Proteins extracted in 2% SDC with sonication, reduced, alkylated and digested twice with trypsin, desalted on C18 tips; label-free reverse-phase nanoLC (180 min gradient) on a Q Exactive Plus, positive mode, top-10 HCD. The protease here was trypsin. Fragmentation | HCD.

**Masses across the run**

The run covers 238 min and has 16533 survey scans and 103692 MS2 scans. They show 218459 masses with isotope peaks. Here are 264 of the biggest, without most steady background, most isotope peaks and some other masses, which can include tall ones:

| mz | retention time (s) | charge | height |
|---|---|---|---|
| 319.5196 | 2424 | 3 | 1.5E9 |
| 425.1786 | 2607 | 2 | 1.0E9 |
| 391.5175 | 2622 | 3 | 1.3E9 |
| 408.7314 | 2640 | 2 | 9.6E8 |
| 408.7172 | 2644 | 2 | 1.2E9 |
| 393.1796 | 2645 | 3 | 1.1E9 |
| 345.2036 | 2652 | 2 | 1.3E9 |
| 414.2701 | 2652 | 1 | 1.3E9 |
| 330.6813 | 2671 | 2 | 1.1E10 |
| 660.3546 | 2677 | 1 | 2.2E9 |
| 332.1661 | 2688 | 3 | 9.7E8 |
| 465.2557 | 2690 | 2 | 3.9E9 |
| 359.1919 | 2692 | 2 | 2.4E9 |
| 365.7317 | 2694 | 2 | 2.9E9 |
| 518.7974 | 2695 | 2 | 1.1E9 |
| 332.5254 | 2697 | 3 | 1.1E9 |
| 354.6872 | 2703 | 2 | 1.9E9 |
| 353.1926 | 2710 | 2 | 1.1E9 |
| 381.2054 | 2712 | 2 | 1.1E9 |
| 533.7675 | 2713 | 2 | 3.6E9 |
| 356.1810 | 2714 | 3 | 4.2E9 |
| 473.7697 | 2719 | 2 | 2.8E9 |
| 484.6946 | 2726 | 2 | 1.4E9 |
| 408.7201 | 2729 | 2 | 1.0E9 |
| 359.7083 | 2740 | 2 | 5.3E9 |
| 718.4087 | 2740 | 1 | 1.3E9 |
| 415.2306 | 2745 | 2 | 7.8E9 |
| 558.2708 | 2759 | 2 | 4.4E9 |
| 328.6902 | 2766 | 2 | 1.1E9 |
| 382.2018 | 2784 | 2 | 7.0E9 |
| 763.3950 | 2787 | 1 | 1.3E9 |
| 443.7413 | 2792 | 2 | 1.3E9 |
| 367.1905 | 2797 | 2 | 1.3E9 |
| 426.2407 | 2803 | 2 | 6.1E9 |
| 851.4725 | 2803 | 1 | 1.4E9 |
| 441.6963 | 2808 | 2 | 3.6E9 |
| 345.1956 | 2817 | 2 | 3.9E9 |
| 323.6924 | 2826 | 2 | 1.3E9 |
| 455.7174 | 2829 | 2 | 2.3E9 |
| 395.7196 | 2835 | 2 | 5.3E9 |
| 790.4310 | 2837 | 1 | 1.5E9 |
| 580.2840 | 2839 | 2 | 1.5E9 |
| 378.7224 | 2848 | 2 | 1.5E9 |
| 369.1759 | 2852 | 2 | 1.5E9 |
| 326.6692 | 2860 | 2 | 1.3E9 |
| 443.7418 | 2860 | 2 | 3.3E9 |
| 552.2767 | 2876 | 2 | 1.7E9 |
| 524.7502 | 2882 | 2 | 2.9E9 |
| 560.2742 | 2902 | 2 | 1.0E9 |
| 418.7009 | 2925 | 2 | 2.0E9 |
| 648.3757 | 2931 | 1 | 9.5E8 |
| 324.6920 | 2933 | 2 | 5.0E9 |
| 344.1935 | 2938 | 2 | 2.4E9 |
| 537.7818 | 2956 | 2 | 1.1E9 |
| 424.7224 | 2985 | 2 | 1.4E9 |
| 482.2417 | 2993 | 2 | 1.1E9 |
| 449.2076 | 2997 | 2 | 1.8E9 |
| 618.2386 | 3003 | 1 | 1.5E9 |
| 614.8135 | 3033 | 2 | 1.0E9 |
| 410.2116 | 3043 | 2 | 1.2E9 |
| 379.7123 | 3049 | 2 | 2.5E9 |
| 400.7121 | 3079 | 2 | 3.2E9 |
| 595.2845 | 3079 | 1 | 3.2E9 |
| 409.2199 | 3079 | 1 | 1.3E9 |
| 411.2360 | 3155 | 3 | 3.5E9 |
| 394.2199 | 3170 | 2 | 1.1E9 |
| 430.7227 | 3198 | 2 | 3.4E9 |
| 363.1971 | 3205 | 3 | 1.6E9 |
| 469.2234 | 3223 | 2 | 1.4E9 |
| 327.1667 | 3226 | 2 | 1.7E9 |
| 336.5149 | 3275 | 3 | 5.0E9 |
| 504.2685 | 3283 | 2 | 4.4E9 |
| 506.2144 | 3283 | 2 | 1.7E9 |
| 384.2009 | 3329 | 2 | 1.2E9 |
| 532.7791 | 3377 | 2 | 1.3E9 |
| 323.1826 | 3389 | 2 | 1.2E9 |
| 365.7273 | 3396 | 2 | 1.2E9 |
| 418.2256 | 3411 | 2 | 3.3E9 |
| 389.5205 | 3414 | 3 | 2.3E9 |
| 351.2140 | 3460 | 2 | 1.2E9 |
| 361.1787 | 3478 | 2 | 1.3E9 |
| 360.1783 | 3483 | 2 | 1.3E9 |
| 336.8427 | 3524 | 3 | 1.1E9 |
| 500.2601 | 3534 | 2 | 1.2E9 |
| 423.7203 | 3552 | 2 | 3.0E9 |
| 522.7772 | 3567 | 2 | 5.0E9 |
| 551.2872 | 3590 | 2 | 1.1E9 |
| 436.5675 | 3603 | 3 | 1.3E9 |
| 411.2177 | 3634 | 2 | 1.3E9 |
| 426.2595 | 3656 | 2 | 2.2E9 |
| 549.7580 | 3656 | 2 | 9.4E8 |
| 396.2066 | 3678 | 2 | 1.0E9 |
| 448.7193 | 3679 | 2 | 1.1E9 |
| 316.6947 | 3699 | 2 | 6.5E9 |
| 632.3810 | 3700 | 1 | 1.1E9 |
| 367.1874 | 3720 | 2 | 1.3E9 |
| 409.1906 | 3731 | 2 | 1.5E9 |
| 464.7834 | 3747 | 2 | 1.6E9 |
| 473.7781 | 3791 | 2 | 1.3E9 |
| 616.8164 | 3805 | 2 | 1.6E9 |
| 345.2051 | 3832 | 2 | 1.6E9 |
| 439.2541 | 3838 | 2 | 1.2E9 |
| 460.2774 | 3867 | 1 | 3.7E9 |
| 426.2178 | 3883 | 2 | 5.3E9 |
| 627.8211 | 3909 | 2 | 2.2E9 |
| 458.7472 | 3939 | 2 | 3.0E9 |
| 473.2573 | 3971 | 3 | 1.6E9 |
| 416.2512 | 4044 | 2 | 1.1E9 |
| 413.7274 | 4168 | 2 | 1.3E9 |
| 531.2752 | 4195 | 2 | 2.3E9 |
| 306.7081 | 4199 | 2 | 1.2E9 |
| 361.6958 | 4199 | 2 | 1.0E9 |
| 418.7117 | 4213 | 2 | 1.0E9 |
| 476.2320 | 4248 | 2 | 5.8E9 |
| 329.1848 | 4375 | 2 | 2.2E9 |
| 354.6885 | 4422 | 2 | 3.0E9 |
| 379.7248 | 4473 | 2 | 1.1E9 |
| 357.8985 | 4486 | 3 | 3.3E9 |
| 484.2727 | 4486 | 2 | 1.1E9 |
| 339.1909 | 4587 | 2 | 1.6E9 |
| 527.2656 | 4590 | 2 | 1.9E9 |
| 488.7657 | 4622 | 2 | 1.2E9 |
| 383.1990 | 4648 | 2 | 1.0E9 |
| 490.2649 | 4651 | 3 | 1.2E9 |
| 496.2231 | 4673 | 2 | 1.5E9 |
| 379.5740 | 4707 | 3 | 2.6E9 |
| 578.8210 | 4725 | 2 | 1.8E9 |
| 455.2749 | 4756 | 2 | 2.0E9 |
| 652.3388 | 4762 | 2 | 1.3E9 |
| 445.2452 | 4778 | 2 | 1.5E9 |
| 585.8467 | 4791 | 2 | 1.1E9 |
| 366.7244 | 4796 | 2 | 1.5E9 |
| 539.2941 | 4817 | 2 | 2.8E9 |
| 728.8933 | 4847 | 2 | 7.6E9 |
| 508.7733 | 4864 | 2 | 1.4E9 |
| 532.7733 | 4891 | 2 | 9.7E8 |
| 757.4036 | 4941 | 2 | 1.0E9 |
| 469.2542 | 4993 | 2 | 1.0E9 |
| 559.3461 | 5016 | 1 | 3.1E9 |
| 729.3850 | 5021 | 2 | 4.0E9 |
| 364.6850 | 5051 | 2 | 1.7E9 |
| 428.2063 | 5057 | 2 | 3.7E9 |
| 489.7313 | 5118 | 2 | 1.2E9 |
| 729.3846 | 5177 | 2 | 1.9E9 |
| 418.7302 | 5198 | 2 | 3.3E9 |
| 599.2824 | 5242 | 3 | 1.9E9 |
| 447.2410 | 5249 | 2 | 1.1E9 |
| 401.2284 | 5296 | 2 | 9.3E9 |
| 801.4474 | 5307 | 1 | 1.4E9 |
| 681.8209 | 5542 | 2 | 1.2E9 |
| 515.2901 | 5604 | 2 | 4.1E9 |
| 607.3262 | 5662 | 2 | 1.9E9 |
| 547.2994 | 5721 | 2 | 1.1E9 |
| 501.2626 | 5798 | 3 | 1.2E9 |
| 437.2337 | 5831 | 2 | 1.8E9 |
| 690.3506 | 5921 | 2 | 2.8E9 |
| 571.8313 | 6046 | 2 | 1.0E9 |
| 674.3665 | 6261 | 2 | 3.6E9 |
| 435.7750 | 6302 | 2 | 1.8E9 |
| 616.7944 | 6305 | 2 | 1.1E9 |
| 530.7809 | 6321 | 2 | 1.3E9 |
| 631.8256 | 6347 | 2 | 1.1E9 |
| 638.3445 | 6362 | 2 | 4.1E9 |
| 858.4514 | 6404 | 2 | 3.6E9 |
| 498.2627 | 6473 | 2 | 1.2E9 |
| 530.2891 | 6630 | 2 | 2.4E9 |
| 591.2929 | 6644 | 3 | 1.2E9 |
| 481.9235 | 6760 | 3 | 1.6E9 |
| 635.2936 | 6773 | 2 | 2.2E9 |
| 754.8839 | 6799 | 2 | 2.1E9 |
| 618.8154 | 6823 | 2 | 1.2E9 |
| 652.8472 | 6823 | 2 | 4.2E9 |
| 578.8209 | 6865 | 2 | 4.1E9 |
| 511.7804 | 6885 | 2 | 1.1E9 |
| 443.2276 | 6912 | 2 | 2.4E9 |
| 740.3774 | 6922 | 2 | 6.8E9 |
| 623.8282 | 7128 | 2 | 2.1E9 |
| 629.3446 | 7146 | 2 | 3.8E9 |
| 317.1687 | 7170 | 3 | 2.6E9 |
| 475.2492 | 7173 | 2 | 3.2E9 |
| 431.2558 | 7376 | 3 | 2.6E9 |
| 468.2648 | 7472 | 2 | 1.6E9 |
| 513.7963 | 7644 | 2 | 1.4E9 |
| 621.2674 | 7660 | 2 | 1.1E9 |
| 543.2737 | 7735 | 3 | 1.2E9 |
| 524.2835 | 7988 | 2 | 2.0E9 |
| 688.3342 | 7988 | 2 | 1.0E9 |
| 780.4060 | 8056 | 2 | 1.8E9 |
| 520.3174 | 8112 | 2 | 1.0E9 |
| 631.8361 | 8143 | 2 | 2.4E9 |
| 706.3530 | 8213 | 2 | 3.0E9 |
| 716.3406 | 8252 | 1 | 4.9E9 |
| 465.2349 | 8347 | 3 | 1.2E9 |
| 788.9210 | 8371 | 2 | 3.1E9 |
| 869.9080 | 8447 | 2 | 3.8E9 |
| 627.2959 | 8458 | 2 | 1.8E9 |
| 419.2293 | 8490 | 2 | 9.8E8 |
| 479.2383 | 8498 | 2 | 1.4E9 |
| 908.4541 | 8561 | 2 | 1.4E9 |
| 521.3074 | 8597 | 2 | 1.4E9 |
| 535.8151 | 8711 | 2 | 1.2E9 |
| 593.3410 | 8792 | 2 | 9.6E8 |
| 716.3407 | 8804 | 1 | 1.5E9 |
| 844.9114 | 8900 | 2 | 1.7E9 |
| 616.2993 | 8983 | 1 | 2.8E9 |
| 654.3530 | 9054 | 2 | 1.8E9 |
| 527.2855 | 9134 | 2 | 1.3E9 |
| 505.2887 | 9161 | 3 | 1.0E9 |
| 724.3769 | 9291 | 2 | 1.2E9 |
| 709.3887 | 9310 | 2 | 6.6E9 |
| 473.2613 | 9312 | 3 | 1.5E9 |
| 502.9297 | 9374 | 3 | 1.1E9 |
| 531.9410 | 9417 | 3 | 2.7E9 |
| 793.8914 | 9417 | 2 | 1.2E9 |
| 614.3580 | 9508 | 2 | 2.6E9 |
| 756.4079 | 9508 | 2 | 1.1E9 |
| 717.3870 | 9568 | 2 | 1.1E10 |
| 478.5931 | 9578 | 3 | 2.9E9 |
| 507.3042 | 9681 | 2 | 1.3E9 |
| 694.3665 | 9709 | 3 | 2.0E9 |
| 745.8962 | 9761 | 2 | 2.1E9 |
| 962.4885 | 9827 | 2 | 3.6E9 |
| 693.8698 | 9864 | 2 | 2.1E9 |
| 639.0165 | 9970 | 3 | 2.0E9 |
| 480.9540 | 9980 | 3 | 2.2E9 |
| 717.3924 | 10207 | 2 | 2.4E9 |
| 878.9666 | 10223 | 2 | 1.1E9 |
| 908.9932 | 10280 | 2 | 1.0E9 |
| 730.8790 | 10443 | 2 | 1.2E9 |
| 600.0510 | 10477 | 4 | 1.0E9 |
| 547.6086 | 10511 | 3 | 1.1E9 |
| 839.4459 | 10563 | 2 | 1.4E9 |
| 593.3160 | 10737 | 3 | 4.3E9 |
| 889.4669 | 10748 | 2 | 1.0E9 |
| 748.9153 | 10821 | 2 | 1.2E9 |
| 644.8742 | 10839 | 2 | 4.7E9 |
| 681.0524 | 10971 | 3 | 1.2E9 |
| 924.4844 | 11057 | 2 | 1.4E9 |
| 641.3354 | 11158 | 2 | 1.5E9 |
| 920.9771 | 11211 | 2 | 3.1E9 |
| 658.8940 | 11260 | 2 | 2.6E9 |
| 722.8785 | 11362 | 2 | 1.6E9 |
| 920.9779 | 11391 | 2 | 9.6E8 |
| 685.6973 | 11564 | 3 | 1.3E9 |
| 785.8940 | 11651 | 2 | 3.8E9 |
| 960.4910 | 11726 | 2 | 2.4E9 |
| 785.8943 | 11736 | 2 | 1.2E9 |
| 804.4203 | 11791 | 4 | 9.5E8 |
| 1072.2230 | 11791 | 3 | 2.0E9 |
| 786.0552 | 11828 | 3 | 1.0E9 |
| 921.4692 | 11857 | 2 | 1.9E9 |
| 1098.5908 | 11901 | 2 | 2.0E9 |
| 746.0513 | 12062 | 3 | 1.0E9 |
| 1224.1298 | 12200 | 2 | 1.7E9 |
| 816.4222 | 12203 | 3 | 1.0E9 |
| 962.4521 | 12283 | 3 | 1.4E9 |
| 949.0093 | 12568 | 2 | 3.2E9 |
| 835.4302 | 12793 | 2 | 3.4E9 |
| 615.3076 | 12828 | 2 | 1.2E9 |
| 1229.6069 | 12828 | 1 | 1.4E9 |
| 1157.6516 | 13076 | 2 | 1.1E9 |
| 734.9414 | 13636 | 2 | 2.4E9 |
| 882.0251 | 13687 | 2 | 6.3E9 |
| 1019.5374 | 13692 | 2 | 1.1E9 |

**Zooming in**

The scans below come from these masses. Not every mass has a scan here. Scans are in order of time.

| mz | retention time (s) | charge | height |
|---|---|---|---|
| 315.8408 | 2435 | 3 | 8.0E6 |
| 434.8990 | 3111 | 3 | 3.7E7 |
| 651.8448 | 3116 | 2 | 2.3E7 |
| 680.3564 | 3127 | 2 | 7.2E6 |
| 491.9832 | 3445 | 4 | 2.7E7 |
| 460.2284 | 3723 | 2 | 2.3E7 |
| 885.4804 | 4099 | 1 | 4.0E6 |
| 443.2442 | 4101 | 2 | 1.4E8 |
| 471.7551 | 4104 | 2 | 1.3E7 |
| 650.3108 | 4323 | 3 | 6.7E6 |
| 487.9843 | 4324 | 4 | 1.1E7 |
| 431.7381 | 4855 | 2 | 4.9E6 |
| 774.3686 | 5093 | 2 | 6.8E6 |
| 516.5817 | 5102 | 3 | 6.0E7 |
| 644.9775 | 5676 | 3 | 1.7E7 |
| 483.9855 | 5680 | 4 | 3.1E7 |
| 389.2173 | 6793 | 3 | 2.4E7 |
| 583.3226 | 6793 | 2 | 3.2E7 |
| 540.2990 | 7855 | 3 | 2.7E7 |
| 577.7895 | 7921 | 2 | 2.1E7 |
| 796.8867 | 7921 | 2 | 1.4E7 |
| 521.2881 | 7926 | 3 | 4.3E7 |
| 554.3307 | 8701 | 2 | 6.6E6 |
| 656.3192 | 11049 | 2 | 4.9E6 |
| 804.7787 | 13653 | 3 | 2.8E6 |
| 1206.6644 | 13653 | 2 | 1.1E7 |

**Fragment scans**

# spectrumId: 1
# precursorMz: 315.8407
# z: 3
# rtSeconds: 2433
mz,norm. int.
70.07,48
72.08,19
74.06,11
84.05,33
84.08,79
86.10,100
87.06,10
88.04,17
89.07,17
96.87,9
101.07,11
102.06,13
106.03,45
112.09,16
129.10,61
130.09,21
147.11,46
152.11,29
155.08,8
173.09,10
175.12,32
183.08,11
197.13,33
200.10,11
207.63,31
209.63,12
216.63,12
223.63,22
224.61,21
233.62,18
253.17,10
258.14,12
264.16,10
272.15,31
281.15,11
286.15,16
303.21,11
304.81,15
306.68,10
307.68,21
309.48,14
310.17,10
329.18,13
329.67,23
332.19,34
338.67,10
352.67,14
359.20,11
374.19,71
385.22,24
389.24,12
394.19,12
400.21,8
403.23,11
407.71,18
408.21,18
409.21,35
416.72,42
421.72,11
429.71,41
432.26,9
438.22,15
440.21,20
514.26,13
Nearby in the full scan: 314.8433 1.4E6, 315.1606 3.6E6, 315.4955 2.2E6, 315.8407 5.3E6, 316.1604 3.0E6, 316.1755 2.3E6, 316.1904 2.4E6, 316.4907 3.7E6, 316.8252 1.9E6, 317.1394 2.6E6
Call: IRDEERK
Confidence in the match: probable
Not ruled out: none close
Peak annotations: 86.10 (imm L/I) | 84.08 (imm K-NH3) | 129.10 (y1-H2O) | 147.11 (y1) | 416.72 (y6 2+) | 84.05 (imm E-H2O) | 207.63 (y3-H2O 2+) | 272.15 (y4-H2O 2+) | 152.11 (y2 2+) | 385.22 (b3) | 130.09 (y1-NH3) | 408.21 (y6-NH3 2+) | 407.71 (y6-H2O 2+) | 88.04 (imm D) | 112.09 (imm R-NH3) | 514.26 (b4) | 102.06 (imm E) | 216.63 (y3 2+) | 74.06 (y1 2+) | 303.21 (y2) | 281.15 (y4 2+) | 253.17 (b2-NH3) | 432.26 (y3) | 400.21 (b6 2+)

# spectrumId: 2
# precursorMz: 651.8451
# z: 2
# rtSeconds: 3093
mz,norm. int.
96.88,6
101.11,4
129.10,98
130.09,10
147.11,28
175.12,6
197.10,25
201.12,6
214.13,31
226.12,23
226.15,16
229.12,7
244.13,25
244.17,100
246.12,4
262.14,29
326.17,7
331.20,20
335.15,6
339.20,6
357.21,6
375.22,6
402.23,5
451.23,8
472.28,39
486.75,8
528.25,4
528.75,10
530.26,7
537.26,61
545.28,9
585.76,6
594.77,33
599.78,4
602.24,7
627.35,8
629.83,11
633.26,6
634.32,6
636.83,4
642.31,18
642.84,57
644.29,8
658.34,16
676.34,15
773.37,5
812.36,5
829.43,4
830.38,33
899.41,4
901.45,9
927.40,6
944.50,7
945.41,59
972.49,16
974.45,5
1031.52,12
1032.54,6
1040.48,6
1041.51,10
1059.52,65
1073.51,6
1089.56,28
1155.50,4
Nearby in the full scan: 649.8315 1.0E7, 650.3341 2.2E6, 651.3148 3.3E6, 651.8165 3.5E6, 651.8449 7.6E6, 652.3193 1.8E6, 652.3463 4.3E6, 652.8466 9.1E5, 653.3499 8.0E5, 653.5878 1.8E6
Call: GRPYTTPQASPK
Confidence in the match: secure
Not ruled out: none close
Peak annotations: 244.17 (y2) | 129.10 (y1-H2O) | 1059.52 (b10) | 642.84 (parent-H2O 2+) | 214.13 (b2) | 147.11 (y1) | 1089.56 (y10) | 197.10 (b2-NH3) | 226.12 (int(PQ)) | 331.20 (y3) | 226.15 (y2-H2O) | 972.49 (b9) | 676.34 (b6) | 1031.52 (a10) | 1041.51 (b10-H2O) | 130.09 (y1-NH3) | 901.45 (b8) | 545.28 (y10 2+) | 486.75 (b9 2+) | 451.23 (b8 2+) | 944.50 (a9) | 530.26 (b10 2+) | 402.23 (y4) | 829.43 (y8) | 101.11 (imm K)

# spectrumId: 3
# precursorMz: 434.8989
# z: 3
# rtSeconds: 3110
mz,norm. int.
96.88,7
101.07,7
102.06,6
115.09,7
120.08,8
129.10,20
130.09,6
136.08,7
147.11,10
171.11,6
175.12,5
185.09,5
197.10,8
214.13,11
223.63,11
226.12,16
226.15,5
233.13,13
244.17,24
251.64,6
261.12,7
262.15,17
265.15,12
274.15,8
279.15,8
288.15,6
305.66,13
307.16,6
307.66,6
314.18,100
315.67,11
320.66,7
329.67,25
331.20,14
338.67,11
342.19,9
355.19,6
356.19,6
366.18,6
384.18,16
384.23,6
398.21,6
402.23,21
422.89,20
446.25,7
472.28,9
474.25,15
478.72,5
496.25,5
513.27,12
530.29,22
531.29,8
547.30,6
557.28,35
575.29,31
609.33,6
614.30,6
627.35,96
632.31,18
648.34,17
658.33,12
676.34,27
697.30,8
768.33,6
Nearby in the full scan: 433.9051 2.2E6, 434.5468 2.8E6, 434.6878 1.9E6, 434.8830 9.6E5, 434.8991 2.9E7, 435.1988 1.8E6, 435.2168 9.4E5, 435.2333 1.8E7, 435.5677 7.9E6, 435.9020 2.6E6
Same neutral mass as scan 2, at another charge and at about the same time. The peaks in common include scan 2's b2, b6, y1, y2, y3 and y4.
Call: GRPYTTPQASPK
Confidence in the match: secure
Not ruled out: none close
Peak annotations: 314.18 (y6 2+) | 627.35 (y6) | 557.28 (b5-H2O) | 575.29 (b5) | 676.34 (b6) | 329.67 (b6-H2O 2+) | 244.17 (y2) | 530.29 (y5) | 402.23 (y4) | 129.10 (y1-H2O) | 648.34 (a6) | 384.18 (int(PQAS)) | 226.12 (int(PQ)) | 474.25 (b4) | 331.20 (y3) | 233.13 (int(PY-CO)) | 305.66 (y6-NH3 2+) | 658.33 (b6-H2O) | 513.27 (y5-NH3) | 214.13 (b2) | 338.67 (b6 2+) | 147.11 (y1) | 197.10 (b2-NH3) | 279.15 (b5-H2O 2+) | 261.12 (int(PY)) | 446.25 (a4) | 136.08 (imm Y) | 101.07 (imm Q) | 547.30 (a5) | 288.15 (b5 2+) | 609.33 (y6-H2O) | 356.19 (y7-NH3 2+) | 130.09 (y1-NH3) | 384.23 (y4-H2O) | 226.15 (y2-H2O) | 185.09 (int(SP))

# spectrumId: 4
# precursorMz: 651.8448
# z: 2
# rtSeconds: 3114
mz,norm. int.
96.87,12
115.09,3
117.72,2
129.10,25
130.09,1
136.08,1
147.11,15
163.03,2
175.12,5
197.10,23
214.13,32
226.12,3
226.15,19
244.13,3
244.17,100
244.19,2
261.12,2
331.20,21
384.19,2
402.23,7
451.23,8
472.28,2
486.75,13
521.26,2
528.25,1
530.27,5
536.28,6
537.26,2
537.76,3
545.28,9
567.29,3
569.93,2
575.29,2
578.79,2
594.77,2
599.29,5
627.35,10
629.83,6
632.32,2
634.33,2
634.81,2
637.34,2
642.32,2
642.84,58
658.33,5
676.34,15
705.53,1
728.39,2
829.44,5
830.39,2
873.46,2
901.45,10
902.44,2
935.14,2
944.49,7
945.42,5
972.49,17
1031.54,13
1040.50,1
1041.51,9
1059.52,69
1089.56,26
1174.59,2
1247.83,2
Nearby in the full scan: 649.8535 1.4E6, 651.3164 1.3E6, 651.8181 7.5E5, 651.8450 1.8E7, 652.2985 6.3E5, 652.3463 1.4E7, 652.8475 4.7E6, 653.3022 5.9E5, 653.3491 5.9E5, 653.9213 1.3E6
The same neutral mass as scan 3, at another charge and at about the same time. Shared peaks include that scan's b2, b5, b6, y1, y2, y3, y4 and y6.
Call: GRPYTTPQASPK
Confidence in the match: secure
Not ruled out: none close
Peak annotations: 244.17 (y2) | 1059.52 (b10) | 642.84 (parent-H2O 2+) | 214.13 (b2) | 1089.56 (y10) | 129.10 (y1-H2O) | 197.10 (b2-NH3) | 331.20 (y3) | 226.15 (y2-H2O) | 972.49 (b9) | 676.34 (b6) | 147.11 (y1) | 486.75 (b9 2+) | 901.45 (b8) | 627.35 (y6) | 1041.51 (b10-H2O) | 545.28 (y10 2+) | 451.23 (b8 2+) | 402.23 (y4) | 944.49 (a9) | 536.28 (y10-H2O 2+) | 530.27 (b10 2+) | 658.33 (b6-H2O) | 829.44 (y8) | 226.12 (int(PQ)) | 521.26 (b10-H2O 2+) | 873.46 (a8) | 261.12 (int(PY)) | 384.19 (int(PQAS)) | 575.29 (b5) | 728.39 (y7) | 578.79 (b11 2+) | 136.08 (imm Y) | 130.09 (y1-NH3)

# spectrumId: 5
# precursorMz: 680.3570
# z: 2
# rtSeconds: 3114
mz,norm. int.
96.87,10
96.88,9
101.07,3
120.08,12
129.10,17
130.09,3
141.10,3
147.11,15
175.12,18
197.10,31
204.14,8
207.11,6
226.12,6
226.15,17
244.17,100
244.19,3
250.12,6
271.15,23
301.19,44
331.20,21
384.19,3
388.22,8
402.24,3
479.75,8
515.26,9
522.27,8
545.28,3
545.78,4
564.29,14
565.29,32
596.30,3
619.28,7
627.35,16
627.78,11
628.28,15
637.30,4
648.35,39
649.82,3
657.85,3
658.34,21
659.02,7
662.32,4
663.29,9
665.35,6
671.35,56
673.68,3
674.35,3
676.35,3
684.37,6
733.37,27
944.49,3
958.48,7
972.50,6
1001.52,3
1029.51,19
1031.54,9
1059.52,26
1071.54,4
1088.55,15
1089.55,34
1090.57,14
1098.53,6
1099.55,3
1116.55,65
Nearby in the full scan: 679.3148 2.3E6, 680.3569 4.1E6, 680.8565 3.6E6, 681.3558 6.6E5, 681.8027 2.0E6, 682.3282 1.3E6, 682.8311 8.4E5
Call: [+57.0215]-GRPYTTPQASPK
Confidence in the match: uncertain
Not ruled out: none close
Peak annotations: 244.17 (y2) | 1116.55 (b10) | 671.35 (parent-H2O 2+) | 1089.55 (y10) | 733.37 (b6) | 271.15 (b2) | 331.20 (y3) | 1029.51 (b9) | 129.10 (y1-H2O) | 226.15 (y2-H2O) | 627.35 (y6) | 1088.55 (a10) | 147.11 (y1) | 515.26 (b9 2+) | 479.75 (b8 2+) | 958.48 (b8) | 226.12 (int(PQ)) | 1098.53 (b10-H2O) | 545.78 (y10 2+ 13C) | 1071.54 (y10-H2O) | 545.28 (y10 2+) | 402.24 (y4) | 1001.52 (a9) | 130.09 (y1-NH3) | 101.07 (imm Q)

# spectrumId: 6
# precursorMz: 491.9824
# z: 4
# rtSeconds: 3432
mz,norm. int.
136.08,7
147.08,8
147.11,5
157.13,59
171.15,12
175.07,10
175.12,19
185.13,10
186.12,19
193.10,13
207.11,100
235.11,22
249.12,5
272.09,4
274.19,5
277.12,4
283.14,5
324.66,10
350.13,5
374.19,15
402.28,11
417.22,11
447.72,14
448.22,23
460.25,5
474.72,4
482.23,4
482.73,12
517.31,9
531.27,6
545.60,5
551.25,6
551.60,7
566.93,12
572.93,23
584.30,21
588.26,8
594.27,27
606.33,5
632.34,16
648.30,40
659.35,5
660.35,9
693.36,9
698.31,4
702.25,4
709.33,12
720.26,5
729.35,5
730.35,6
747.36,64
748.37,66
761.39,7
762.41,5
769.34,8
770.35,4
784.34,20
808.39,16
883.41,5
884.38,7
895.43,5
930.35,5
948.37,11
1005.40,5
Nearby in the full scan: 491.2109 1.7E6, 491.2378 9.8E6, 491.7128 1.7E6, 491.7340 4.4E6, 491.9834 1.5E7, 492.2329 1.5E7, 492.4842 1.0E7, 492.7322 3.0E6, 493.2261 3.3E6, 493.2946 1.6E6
Call: AIEM[+15.9949]GRDDLDGKPEQM[+15.9949]K
Confidence in the match: probable
Not ruled out: none close
Peak annotations: 157.13 (a2) | 648.30 (y5) | 594.27 (y15 3+) | 584.30 (y5-CH4SO) | 417.22 (y7 2+) | 185.13 (b2) | 324.66 (y5 2+) | 551.25 (y4) | 531.27 (y9 2+) | 147.11 (y1) | 474.72 (y8 2+) | 277.12 (y2-NH3)

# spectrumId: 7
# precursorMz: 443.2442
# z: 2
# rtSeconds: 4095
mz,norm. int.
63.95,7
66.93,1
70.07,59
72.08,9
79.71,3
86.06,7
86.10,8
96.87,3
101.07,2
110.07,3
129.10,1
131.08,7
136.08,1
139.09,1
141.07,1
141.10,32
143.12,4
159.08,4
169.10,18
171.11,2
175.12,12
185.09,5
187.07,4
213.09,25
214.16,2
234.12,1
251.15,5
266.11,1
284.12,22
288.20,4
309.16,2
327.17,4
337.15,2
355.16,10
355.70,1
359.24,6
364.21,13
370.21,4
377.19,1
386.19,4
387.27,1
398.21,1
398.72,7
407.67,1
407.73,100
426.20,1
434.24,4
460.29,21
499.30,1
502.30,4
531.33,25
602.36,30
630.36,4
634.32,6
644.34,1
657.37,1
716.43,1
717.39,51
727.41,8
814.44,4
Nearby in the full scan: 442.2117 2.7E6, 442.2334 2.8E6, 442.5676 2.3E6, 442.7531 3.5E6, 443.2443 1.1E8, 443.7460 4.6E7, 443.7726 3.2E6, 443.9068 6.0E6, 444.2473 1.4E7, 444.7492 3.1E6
Call: APDAATALR
Confidence in the match: secure
Not ruled out: none close
Peak annotations: 407.73 (y8 2+) | 70.07 (imm P) | 717.39 (y7) | 141.10 (a2) | 602.36 (y6) | 531.33 (y5) | 213.09 (int(PD)) | 284.12 (b3) | 460.29 (y4) | 169.10 (b2) | 175.12 (y1) | 355.16 (b4) | 86.10 (imm L/I) | 398.72 (y8-H2O 2+) | 359.24 (y3) | 185.09 (int(PD-CO)) | 814.44 (y8) | 434.24 (parent-H2O 2+) | 288.20 (y2) | 187.07 (int(DA)) | 327.17 (a4) | 159.08 (int(DA-CO)) | 337.15 (b4-H2O) | 398.21 (a5) | 426.20 (b5) | 266.11 (b3-H2O)

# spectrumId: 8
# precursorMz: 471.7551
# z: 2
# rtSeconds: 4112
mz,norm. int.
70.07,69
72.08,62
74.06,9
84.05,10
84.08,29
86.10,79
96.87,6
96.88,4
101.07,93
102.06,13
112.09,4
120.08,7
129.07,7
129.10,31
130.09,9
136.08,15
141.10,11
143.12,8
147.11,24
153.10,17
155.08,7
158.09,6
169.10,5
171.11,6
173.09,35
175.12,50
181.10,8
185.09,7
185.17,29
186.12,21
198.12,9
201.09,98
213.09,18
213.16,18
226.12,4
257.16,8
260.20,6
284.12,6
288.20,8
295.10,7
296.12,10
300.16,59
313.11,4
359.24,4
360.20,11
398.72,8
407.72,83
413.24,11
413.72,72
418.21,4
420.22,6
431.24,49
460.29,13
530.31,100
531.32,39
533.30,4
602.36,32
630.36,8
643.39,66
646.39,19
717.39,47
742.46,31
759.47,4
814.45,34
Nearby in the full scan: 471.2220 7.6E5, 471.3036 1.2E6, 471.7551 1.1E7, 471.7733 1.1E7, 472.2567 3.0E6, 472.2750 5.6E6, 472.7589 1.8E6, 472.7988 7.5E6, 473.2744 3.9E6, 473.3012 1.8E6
Against scan 7, this peptide measures about 57.02 Da heavier. Shared peaks include that scan's y2, y3, y4, y5, y6, y7, y8 and y8 2+. Moved by the same mass: that scan's b2 to 226.12.
Call: [+57.0215]-APDAATALR
Confidence in the match: probable
Not ruled out: none close
Peak annotations: 101.07 (a1) | 407.72 (y8 2+) | 86.10 (imm L/I) | 70.07 (imm P) | 175.12 (y1) | 717.39 (y7) | 531.32 (y5) | 814.45 (y8) | 602.36 (y6) | 460.29 (y4) | 74.06 (imm T) | 198.12 (a2) | 257.16 (y5-H2O 2+) | 288.20 (y2) | 398.72 (y8-H2O 2+) | 129.07 (b1) | 158.09 (y1-NH3) | 284.12 (int(PDA)) | 226.12 (b2) | 359.24 (y3) | 112.09 (imm R-NH3)

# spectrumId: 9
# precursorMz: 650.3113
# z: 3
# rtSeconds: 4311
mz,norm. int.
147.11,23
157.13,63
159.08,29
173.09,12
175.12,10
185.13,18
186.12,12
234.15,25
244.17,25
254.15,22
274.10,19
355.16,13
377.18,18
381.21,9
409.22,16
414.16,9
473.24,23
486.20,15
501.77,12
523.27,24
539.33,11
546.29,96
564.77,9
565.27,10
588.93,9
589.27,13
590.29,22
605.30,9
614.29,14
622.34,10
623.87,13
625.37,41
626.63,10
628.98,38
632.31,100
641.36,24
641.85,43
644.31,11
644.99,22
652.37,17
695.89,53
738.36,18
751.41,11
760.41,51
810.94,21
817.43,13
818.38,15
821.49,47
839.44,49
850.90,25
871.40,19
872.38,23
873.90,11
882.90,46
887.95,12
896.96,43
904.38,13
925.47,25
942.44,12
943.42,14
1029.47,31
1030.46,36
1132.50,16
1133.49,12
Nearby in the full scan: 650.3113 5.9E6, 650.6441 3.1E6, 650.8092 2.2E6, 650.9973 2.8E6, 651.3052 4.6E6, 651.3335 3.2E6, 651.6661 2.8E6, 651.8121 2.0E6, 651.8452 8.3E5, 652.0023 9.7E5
Compared with scan 6, the neutral mass is about 15.99 Da lighter. Recurring here: that scan's b2 and y1. Shifted by that mass, divided by the ion's charge: that scan's y5 to 632.31, y7 2+ to 409.22, y9 2+ to 523.27, y15 3+ to 588.93.
Call: AIEM[+15.9949]GRDDLDGKPEQMK
Confidence in the match: probable
Not ruled out: none close
Peak annotations: 632.31 (y5) | 157.13 (a2) | 760.41 (y6) | 882.90 (y15 2+) | 628.98 (parent-CH4SO 3+) | 850.90 (y15-CH4SO 2+) | 523.27 (y9 2+) | 147.11 (y1) | 185.13 (b2) | 1132.50 (b10) | 409.22 (y7 2+) | 818.38 (y14 2+) | 486.20 (int(PEQM)) | 589.27 (y15 3+ 13C) | 904.38 (b8) | 817.43 (y7) | 355.16 (int(PEQ)) | 644.31 (parent-H2O 3+) | 873.90 (y15-H2O 2+) | 626.63 (y16 3+) | 588.93 (y15 3+)
Probable co-eluting peptide: ATVSASM[+15.9949]NAAFSK (2+), giving 173.09 (b2) | 234.15 (y2) | 381.21 (y3) | 871.40 (y8) | 942.44 (y9) | 1029.47 (y10)

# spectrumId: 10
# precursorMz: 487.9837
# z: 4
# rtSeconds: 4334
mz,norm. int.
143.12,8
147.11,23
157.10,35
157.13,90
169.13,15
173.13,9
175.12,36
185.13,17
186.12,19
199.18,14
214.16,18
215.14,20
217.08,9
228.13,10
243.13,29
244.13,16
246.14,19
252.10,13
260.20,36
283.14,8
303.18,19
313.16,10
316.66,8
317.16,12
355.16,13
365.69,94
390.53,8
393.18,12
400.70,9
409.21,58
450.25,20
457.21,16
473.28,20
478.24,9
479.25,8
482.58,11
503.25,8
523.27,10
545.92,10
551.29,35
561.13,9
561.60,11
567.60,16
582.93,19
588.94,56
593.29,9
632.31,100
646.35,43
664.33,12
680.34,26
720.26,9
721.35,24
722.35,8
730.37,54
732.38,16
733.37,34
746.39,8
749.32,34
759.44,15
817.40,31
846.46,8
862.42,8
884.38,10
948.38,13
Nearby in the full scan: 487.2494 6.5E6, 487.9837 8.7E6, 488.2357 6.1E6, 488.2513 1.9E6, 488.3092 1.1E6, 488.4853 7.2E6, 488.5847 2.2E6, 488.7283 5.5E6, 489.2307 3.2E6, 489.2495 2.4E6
The same neutral mass as scan 9, in a different charge state and at about the same time. The peaks in common include scan 9's b2, y1, y5, y9 2+ and y15 3+.
Call: AIEM[+15.9949]GRDDLDGKPEQMK
Confidence in the match: probable
Not ruled out: none close
Peak annotations: 632.31 (y5) | 157.13 (a2) | 588.94 (y15 3+) | 147.11 (y1) | 185.13 (b2) | 355.16 (int(PEQ)) | 523.27 (y9 2+) | 545.92 (y14 3+) | 400.70 (y7-NH3 2+) | 316.66 (y5 2+)
Probable co-eluting peptide: GVSPC[+57.0215]GLGAR (2+), giving 157.10 (b2) | 175.12 (y1) | 244.13 (b3) | 303.18 (y3) | 473.28 (y5) | 730.37 (y7) | 817.40 (y8)

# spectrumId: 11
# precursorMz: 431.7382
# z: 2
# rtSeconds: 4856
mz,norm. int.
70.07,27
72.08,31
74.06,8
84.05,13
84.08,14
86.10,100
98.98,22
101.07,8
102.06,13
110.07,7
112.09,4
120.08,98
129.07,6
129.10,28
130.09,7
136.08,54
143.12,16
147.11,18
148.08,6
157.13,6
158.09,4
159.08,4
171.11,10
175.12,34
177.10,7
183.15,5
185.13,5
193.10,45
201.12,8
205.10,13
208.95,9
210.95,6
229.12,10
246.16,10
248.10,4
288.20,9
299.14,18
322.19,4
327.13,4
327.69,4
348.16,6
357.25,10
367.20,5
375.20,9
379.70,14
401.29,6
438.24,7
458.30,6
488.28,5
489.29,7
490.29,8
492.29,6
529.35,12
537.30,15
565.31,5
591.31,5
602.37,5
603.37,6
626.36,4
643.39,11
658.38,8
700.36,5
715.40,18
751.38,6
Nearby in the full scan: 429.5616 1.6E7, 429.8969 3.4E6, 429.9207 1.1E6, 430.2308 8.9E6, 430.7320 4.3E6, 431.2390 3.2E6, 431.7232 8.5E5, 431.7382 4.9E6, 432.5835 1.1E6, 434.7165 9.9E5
Call: FGAETPIK
Confidence in the match: secure
Not ruled out: none close
Peak annotations: 86.10 (imm L/I) | 120.08 (imm F) | 129.10 (y1-H2O) | 70.07 (imm P) | 715.40 (y7) | 147.11 (y1) | 84.08 (imm K-NH3) | 102.06 (imm E) | 205.10 (b2) | 84.05 (imm E-H2O) | 357.25 (y3) | 74.06 (imm T) | 658.38 (y6) | 177.10 (a2) | 130.09 (y1-NH3) | 458.30 (y4)

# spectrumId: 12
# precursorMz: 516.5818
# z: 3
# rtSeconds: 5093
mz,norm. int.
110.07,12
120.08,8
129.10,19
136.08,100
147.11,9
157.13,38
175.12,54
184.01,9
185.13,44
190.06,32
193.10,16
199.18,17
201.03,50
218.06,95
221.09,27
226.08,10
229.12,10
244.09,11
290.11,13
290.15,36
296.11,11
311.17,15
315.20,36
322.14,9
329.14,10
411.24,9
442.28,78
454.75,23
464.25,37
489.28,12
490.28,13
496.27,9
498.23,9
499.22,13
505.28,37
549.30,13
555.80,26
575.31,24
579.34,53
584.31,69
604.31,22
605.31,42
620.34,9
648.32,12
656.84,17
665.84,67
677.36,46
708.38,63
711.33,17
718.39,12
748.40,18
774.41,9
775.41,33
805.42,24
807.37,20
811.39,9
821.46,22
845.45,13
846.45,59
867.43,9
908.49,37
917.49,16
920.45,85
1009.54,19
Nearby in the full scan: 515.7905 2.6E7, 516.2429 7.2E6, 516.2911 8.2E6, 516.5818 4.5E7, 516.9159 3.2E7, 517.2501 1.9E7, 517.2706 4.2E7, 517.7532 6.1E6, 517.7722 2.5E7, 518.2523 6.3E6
Call: GC[+57.0215]YGTTSIEHPAVR
Confidence in the match: secure
Not ruled out: none close
Peak annotations: 136.08 (imm Y) | 218.06 (b2) | 442.28 (y4) | 584.31 (y11 2+) | 665.84 (y12 2+) | 708.38 (y6) | 175.12 (y1) | 579.34 (y5) | 908.49 (y8) | 505.28 (y9 2+) | 190.06 (a2) | 221.09 (int(YG)) | 555.80 (y10 2+) | 575.31 (y11-H2O 2+) | 454.75 (y8 2+) | 821.46 (y7) | 1009.54 (y9) | 656.84 (y12-H2O 2+) | 193.10 (int(YG-CO)) | 110.07 (imm H) | 496.27 (y9-H2O 2+) | 411.24 (y7 2+) | 322.14 (int(YGT))
Probable co-eluting peptide: LAAGLDNVTR (2+), giving 185.13 (b2) | 489.28 (y4) | 604.31 (y5) | 774.41 (y7) | 845.45 (y8)

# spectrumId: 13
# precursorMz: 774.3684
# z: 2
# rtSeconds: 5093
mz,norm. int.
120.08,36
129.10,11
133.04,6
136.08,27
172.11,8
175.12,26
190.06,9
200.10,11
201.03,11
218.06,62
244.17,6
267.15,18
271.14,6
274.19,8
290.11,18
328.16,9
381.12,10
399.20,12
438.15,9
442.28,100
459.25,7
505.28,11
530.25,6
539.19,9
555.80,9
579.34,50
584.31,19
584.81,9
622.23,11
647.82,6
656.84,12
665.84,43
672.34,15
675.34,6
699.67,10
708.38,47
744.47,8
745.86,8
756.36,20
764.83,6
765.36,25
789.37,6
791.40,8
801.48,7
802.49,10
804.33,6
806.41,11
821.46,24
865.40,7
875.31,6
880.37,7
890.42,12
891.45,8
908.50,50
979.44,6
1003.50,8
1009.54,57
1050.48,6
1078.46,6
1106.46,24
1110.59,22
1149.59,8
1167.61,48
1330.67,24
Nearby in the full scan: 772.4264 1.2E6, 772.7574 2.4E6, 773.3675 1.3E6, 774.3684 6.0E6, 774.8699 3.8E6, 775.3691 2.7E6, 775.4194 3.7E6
Same neutral mass as scan 12, in a different charge state and at about the same time. Recurring here: that scan's y6, y7, y8, y9, y9 2+, y10 2+, y11 2+ and y12 2+.
Call: GC[+57.0215]YGTTSIEHPAVR
Confidence in the match: secure
Not ruled out: none close
Peak annotations: 442.28 (y4) | 218.06 (b2) | 1009.54 (y9) | 908.50 (y8) | 579.34 (y5) | 1167.61 (y11) | 708.38 (y6) | 665.84 (y12 2+) | 136.08 (imm Y) | 175.12 (y1) | 765.36 (parent-H2O 2+) | 1106.46 (b10) | 821.46 (y7) | 1330.67 (y12) | 1110.59 (y10) | 584.31 (y11 2+) | 656.84 (y12-H2O 2+) | 505.28 (y9 2+) | 622.23 (b6-H2O) | 381.12 (b3) | 555.80 (y10 2+) | 438.15 (b4) | 539.19 (b5) | 190.06 (a2) | 745.86 (y13 2+) | 274.19 (y2) | 1149.59 (y11-H2O) | 133.04 (imm C(cam))

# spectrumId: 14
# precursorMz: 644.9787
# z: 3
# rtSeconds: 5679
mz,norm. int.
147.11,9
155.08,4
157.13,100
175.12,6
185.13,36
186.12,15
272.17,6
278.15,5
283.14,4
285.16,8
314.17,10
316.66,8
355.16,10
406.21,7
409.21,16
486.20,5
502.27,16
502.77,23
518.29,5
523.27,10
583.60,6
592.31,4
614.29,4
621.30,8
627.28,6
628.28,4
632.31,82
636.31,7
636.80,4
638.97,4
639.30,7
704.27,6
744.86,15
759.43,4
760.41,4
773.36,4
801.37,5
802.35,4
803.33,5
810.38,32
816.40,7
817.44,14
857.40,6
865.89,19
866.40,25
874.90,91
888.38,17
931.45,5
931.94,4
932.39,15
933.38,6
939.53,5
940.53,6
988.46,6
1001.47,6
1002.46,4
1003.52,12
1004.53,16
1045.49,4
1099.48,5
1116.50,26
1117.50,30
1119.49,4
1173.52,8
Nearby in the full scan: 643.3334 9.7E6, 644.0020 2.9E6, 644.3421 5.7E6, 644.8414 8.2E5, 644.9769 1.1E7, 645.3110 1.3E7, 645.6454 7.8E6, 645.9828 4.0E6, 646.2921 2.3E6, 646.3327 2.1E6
Against scan 10, the neutral mass is about 15.99 Da lighter. Recurring here: scan 10's b2, y1, y5, y5 2+ and y9 2+. Moved by the same mass, divided by the ion's charge: scan 10's y15 3+ to 583.60.
Call: AIEMGRDDLDGKPEQMK
Confidence in the match: secure
Not ruled out: none close
Peak annotations: 157.13 (a2) | 874.90 (y15 2+) | 632.31 (y5) | 185.13 (b2) | 810.38 (y14 2+) | 1117.50 (b10 13C) | 1116.50 (b10) | 866.40 (y15-NH3 2+) | 865.89 (y15-H2O 2+) | 888.38 (b8) | 409.21 (y7 2+) | 744.86 (y13 2+) | 186.12 (int(GK)) | 817.44 (y7) | 523.27 (y9 2+) | 355.16 (int(PEQ)) | 314.17 (b3) | 147.11 (y1) | 621.30 (y16 3+) | 1173.52 (b11) | 316.66 (y5 2+) | 406.21 (y3) | 639.30 (parent-NH3 3+) | 583.60 (y15 3+) | 1001.47 (b9) | 931.45 (y16 2+) | 801.37 (y14-H2O 2+) | 1099.48 (b10-NH3) | 278.15 (y2) | 614.29 (y5-H2O) | 638.97 (parent-H2O 3+) | 773.36 (b7) | 760.41 (y6)

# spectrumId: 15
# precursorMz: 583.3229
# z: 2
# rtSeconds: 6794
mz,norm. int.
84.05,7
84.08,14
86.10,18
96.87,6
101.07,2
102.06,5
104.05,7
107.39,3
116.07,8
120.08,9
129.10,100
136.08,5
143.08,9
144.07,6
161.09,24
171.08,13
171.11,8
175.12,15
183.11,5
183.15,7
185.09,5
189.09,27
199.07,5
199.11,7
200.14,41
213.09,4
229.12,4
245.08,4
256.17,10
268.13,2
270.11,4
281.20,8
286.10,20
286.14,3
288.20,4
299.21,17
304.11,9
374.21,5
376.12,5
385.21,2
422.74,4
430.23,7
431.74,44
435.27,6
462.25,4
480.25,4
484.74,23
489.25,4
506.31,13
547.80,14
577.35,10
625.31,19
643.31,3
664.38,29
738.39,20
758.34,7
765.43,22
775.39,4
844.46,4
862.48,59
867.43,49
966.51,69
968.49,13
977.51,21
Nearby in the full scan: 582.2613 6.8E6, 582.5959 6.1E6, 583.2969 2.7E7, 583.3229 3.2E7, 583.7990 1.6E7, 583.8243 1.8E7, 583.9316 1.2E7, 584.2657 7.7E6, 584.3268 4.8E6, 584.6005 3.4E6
Call: AKVEIYTWR
Confidence in the match: secure
Not ruled out: none close
Peak annotations: 966.51 (y7) | 867.43 (y6) | 200.14 (b2) | 738.39 (y5) | 625.31 (y4) | 86.10 (imm L/I) | 299.21 (b3) | 175.12 (y1) | 547.80 (y8 2+) | 84.08 (imm K-NH3) | 281.20 (b3-H2O) | 84.05 (imm E-H2O) | 183.11 (b2-NH3) | 136.08 (imm Y) | 102.06 (imm E) | 462.25 (y3)

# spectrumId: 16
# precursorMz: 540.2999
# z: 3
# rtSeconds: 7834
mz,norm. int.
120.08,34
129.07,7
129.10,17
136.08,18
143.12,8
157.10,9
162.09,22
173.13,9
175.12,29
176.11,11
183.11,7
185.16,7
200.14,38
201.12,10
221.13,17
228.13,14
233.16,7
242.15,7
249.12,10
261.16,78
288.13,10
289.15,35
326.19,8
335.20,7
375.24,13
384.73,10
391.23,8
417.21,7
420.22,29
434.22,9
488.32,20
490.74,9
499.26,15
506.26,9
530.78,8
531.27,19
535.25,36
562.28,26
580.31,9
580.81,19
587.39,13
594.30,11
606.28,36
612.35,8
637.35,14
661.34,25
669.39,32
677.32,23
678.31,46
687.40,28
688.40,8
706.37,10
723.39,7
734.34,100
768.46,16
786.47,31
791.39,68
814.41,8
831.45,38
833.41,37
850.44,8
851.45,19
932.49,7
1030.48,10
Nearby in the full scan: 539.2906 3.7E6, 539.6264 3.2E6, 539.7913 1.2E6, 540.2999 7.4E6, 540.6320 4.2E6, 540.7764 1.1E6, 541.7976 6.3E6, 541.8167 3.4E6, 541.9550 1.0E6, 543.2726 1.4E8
Call: no confident match

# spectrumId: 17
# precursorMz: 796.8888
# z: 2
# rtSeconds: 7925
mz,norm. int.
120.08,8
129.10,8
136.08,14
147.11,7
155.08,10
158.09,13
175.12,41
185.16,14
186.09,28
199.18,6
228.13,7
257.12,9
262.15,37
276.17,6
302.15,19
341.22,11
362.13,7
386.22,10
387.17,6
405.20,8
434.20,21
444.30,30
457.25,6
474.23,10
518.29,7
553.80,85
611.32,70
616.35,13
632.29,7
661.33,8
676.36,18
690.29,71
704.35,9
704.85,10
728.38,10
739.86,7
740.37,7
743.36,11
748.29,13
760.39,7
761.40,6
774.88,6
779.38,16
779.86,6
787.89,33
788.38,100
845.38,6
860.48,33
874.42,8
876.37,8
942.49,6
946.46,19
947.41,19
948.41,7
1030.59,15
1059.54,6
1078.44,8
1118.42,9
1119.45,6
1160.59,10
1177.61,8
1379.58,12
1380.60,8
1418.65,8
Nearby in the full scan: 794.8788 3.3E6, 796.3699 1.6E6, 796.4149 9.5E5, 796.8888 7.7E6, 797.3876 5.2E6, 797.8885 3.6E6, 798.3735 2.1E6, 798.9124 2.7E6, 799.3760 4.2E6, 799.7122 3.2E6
Call: NAADDFTLEGDLRR
Confidence in the match: secure
Not ruled out: none close
Peak annotations: 788.38 (parent-NH3 2+) | 553.80 (y9 2+) | 611.32 (y10 2+) | 175.12 (y1) | 787.89 (parent-H2O 2+) | 444.30 (y3) | 186.09 (b2) | 158.09 (a2) | 616.35 (y5) | 728.38 (y6-NH3) | 704.85 (y12 2+ 13C) | 704.35 (y12 2+) | 257.12 (b3) | 1418.65 (b13) | 120.08 (imm F) | 740.37 (y13 2+ 13C) | 739.86 (y13 2+)

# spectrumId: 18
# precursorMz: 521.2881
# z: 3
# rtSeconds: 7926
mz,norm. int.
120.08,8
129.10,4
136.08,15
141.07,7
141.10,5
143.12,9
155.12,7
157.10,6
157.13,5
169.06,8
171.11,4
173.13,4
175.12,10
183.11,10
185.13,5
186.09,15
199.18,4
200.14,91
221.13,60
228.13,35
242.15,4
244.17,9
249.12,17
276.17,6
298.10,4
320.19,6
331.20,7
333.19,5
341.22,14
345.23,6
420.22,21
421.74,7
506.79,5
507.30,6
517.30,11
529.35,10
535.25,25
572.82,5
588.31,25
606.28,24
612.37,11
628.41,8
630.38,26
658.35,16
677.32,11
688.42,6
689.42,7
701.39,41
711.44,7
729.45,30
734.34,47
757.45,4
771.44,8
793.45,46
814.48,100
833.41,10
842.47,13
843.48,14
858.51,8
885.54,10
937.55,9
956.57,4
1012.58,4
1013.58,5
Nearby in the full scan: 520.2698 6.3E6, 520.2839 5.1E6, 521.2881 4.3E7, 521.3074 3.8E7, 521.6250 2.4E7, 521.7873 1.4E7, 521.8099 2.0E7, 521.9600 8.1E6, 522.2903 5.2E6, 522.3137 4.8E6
Call: KSVITTVVGAADSASR
Confidence in the match: secure
Not ruled out: none close
Peak annotations: 734.34 (y8) | 228.13 (int(VGA)) | 729.45 (b7) | 630.38 (b6) | 535.25 (y5) | 606.28 (y6) | 420.22 (y4) | 612.37 (b6-H2O) | 677.32 (y7) | 175.12 (y1) | 885.54 (b9) | 833.41 (y9) | 711.44 (b7-H2O) | 333.19 (y3) | 956.57 (b10)

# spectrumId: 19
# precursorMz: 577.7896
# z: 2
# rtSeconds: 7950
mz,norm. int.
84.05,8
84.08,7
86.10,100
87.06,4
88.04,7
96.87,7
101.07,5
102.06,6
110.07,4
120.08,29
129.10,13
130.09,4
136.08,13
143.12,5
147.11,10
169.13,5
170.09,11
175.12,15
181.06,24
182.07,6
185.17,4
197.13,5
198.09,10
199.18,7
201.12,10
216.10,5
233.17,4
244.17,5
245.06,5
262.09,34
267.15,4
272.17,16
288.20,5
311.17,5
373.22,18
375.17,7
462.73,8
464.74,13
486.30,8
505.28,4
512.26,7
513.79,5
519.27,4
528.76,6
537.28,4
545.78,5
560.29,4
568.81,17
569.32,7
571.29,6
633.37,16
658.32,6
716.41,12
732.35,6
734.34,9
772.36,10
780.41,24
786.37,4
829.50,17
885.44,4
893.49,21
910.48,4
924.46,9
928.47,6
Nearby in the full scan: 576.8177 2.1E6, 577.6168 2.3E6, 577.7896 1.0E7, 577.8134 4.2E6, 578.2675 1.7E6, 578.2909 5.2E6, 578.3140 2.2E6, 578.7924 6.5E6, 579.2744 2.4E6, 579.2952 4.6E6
Call: NM[+15.9949]IM[+15.9949]FLTPR
Confidence in the match: secure
Not ruled out: none close
Peak annotations: 86.10 (imm L/I) | 262.09 (b2) | 120.08 (imm F) | 780.41 (y6) | 893.49 (y7) | 373.22 (y3) | 829.50 (y7-CH4SO) | 272.17 (y2) | 633.37 (y5) | 175.12 (y1) | 716.41 (y6-CH4SO) | 198.09 (b2-CH4SO) | 486.30 (y4) | 375.17 (b3) | 311.17 (b3-CH4SO) | 245.06 (b2-NH3) | 87.06 (a1)

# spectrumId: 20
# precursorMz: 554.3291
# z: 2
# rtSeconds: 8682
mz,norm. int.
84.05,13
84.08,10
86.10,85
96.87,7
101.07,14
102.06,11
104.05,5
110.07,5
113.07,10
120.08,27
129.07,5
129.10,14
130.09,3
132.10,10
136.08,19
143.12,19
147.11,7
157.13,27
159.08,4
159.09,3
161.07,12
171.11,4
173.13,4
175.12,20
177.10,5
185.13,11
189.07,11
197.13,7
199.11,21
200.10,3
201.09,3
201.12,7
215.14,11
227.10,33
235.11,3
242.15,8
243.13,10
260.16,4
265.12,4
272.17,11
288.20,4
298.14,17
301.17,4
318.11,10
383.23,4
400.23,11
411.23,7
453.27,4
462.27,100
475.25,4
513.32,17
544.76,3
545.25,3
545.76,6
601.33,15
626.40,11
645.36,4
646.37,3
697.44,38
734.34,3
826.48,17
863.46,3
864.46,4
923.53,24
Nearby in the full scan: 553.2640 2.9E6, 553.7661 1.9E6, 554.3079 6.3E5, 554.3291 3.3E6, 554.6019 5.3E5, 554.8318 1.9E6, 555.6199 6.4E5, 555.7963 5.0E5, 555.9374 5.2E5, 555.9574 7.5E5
Call: ALPEALLQPR
Confidence in the match: secure
Not ruled out: none close
Peak annotations: 462.27 (y8 2+) | 86.10 (imm L/I) | 697.44 (y6) | 227.10 (int(PE)) | 157.13 (a2) | 923.53 (y8) | 199.11 (int(PE-CO)) | 175.12 (y1) | 298.14 (int(PEA)) | 826.48 (y7) | 513.32 (y4) | 101.07 (imm Q) | 84.05 (imm E-H2O) | 272.17 (y2) | 626.40 (y5) | 185.13 (b2) | 400.23 (y3) | 102.06 (imm E) | 242.15 (int(LQ)) | 411.23 (b4) | 453.27 (y8-H2O 2+) | 201.09 (int(EA))

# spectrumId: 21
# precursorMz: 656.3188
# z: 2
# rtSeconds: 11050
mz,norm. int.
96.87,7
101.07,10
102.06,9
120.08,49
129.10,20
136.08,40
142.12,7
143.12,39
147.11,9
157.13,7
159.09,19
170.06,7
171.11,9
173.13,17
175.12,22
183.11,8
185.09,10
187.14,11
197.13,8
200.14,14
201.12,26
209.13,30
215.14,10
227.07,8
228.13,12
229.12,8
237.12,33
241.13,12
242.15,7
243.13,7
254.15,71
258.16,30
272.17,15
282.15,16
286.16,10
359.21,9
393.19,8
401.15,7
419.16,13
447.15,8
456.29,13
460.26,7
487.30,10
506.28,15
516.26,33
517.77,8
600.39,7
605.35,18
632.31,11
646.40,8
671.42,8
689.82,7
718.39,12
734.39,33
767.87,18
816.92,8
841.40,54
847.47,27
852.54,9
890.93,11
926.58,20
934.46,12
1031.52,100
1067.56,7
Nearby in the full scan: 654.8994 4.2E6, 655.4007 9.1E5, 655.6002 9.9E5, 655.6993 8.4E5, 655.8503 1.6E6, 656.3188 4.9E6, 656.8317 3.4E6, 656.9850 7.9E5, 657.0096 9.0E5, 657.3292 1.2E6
Call: EDGYLEVLMSR
Confidence in the match: secure
Not ruled out: none close
Peak annotations: 136.08 (imm Y) | 734.39 (y6) | 847.47 (y7) | 175.12 (y1) | 605.35 (y5) | 506.28 (y4) | 102.06 (a1) | 447.15 (b4-H2O) | 227.07 (b2-H2O) | 393.19 (y3) | 1067.56 (y9)

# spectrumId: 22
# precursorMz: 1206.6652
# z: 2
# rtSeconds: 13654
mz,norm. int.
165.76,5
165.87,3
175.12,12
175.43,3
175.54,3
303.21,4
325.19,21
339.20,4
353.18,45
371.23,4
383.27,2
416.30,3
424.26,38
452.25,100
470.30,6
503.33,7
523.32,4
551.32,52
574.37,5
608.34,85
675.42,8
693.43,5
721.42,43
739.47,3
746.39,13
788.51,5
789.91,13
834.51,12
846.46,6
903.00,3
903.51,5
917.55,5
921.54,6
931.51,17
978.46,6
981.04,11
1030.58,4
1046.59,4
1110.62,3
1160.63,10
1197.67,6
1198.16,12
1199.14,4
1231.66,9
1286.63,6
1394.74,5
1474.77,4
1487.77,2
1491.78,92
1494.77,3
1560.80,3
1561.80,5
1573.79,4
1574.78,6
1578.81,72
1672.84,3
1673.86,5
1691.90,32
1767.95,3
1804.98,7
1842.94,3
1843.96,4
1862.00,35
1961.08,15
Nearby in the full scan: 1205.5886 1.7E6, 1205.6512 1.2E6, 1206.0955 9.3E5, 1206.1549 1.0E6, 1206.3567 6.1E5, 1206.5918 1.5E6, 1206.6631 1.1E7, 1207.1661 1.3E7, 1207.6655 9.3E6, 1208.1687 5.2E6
Call: [-17.0265]-QGALVVGLLSPYANEELTASLKR
Confidence in the match: secure
Not ruled out: none close
Peak annotations: 452.25 (b5) | 1491.78 (y13) | 608.34 (b7) | 1578.81 (y14) | 551.32 (b6) | 353.18 (b4) | 721.42 (b8) | 424.26 (a5) | 1862.00 (y17) | 1691.90 (y15) | 325.19 (a4) | 931.51 (y17 2+) | 1961.08 (y18) | 746.39 (y13 2+) | 789.91 (y14 2+) | 175.12 (y1) | 834.51 (b9) | 1198.16 (parent-NH3 2+) | 981.04 (y18 2+) | 1160.63 (y10) | 1231.66 (y11) | 675.42 (y6) | 503.33 (y4) | 1804.98 (y16) | 921.54 (b10) | 1197.67 (parent-H2O 2+) | 846.46 (y15 2+) | 574.37 (y5) | 788.51 (y7) | 917.55 (y8) | 693.43 (a8) | 1394.74 (y12) | 903.51 (y16 2+ 13C) | 1561.80 (y14-NH3) | 1030.58 (y19 2+) | 1046.59 (y9) | 371.23 (int(GLLS)) | 1474.77 (y13-NH3) | 523.32 (a6) | 303.21 (y2) | 903.00 (y16 2+) | 416.30 (y3) | 1560.80 (y14-H2O) | 383.27 (int(ALVV))

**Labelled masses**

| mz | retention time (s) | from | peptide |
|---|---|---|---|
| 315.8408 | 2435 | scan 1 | IRDEERK |
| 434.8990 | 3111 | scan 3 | GRPYTTPQASPK |
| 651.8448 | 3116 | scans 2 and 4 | GRPYTTPQASPK |
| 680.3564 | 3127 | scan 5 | [+57.0215]-GRPYTTPQASPK (only a guess) |
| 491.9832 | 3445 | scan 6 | AIEM[+15.9949]GRDDLDGKPEQM[+15.9949]K |
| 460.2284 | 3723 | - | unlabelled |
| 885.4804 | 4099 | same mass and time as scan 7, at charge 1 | APDAATALR |
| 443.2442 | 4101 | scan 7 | APDAATALR |
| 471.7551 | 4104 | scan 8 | [+57.0215]-APDAATALR |
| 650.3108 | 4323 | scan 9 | AIEM[+15.9949]GRDDLDGKPEQMK |
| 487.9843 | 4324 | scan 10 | AIEM[+15.9949]GRDDLDGKPEQMK |
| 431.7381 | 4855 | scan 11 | FGAETPIK |
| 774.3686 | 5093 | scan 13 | GC[+57.0215]YGTTSIEHPAVR |
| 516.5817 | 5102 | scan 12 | GC[+57.0215]YGTTSIEHPAVR |
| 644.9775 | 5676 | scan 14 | AIEMGRDDLDGKPEQMK |
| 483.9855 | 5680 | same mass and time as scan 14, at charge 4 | AIEMGRDDLDGKPEQMK |
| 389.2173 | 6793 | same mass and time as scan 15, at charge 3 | AKVEIYTWR |
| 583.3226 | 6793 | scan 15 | AKVEIYTWR |
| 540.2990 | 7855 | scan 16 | unlabelled |
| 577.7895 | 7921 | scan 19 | NM[+15.9949]IM[+15.9949]FLTPR |
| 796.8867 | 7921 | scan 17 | NAADDFTLEGDLRR |
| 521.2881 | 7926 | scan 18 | KSVITTVVGAADSASR |
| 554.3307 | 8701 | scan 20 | ALPEALLQPR |
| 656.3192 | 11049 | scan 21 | EDGYLEVLMSR |
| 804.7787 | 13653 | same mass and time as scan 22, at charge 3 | [-17.0265]-QGALVVGLLSPYANEELTASLKR |
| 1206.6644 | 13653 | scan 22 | [-17.0265]-QGALVVGLLSPYANEELTASLKR |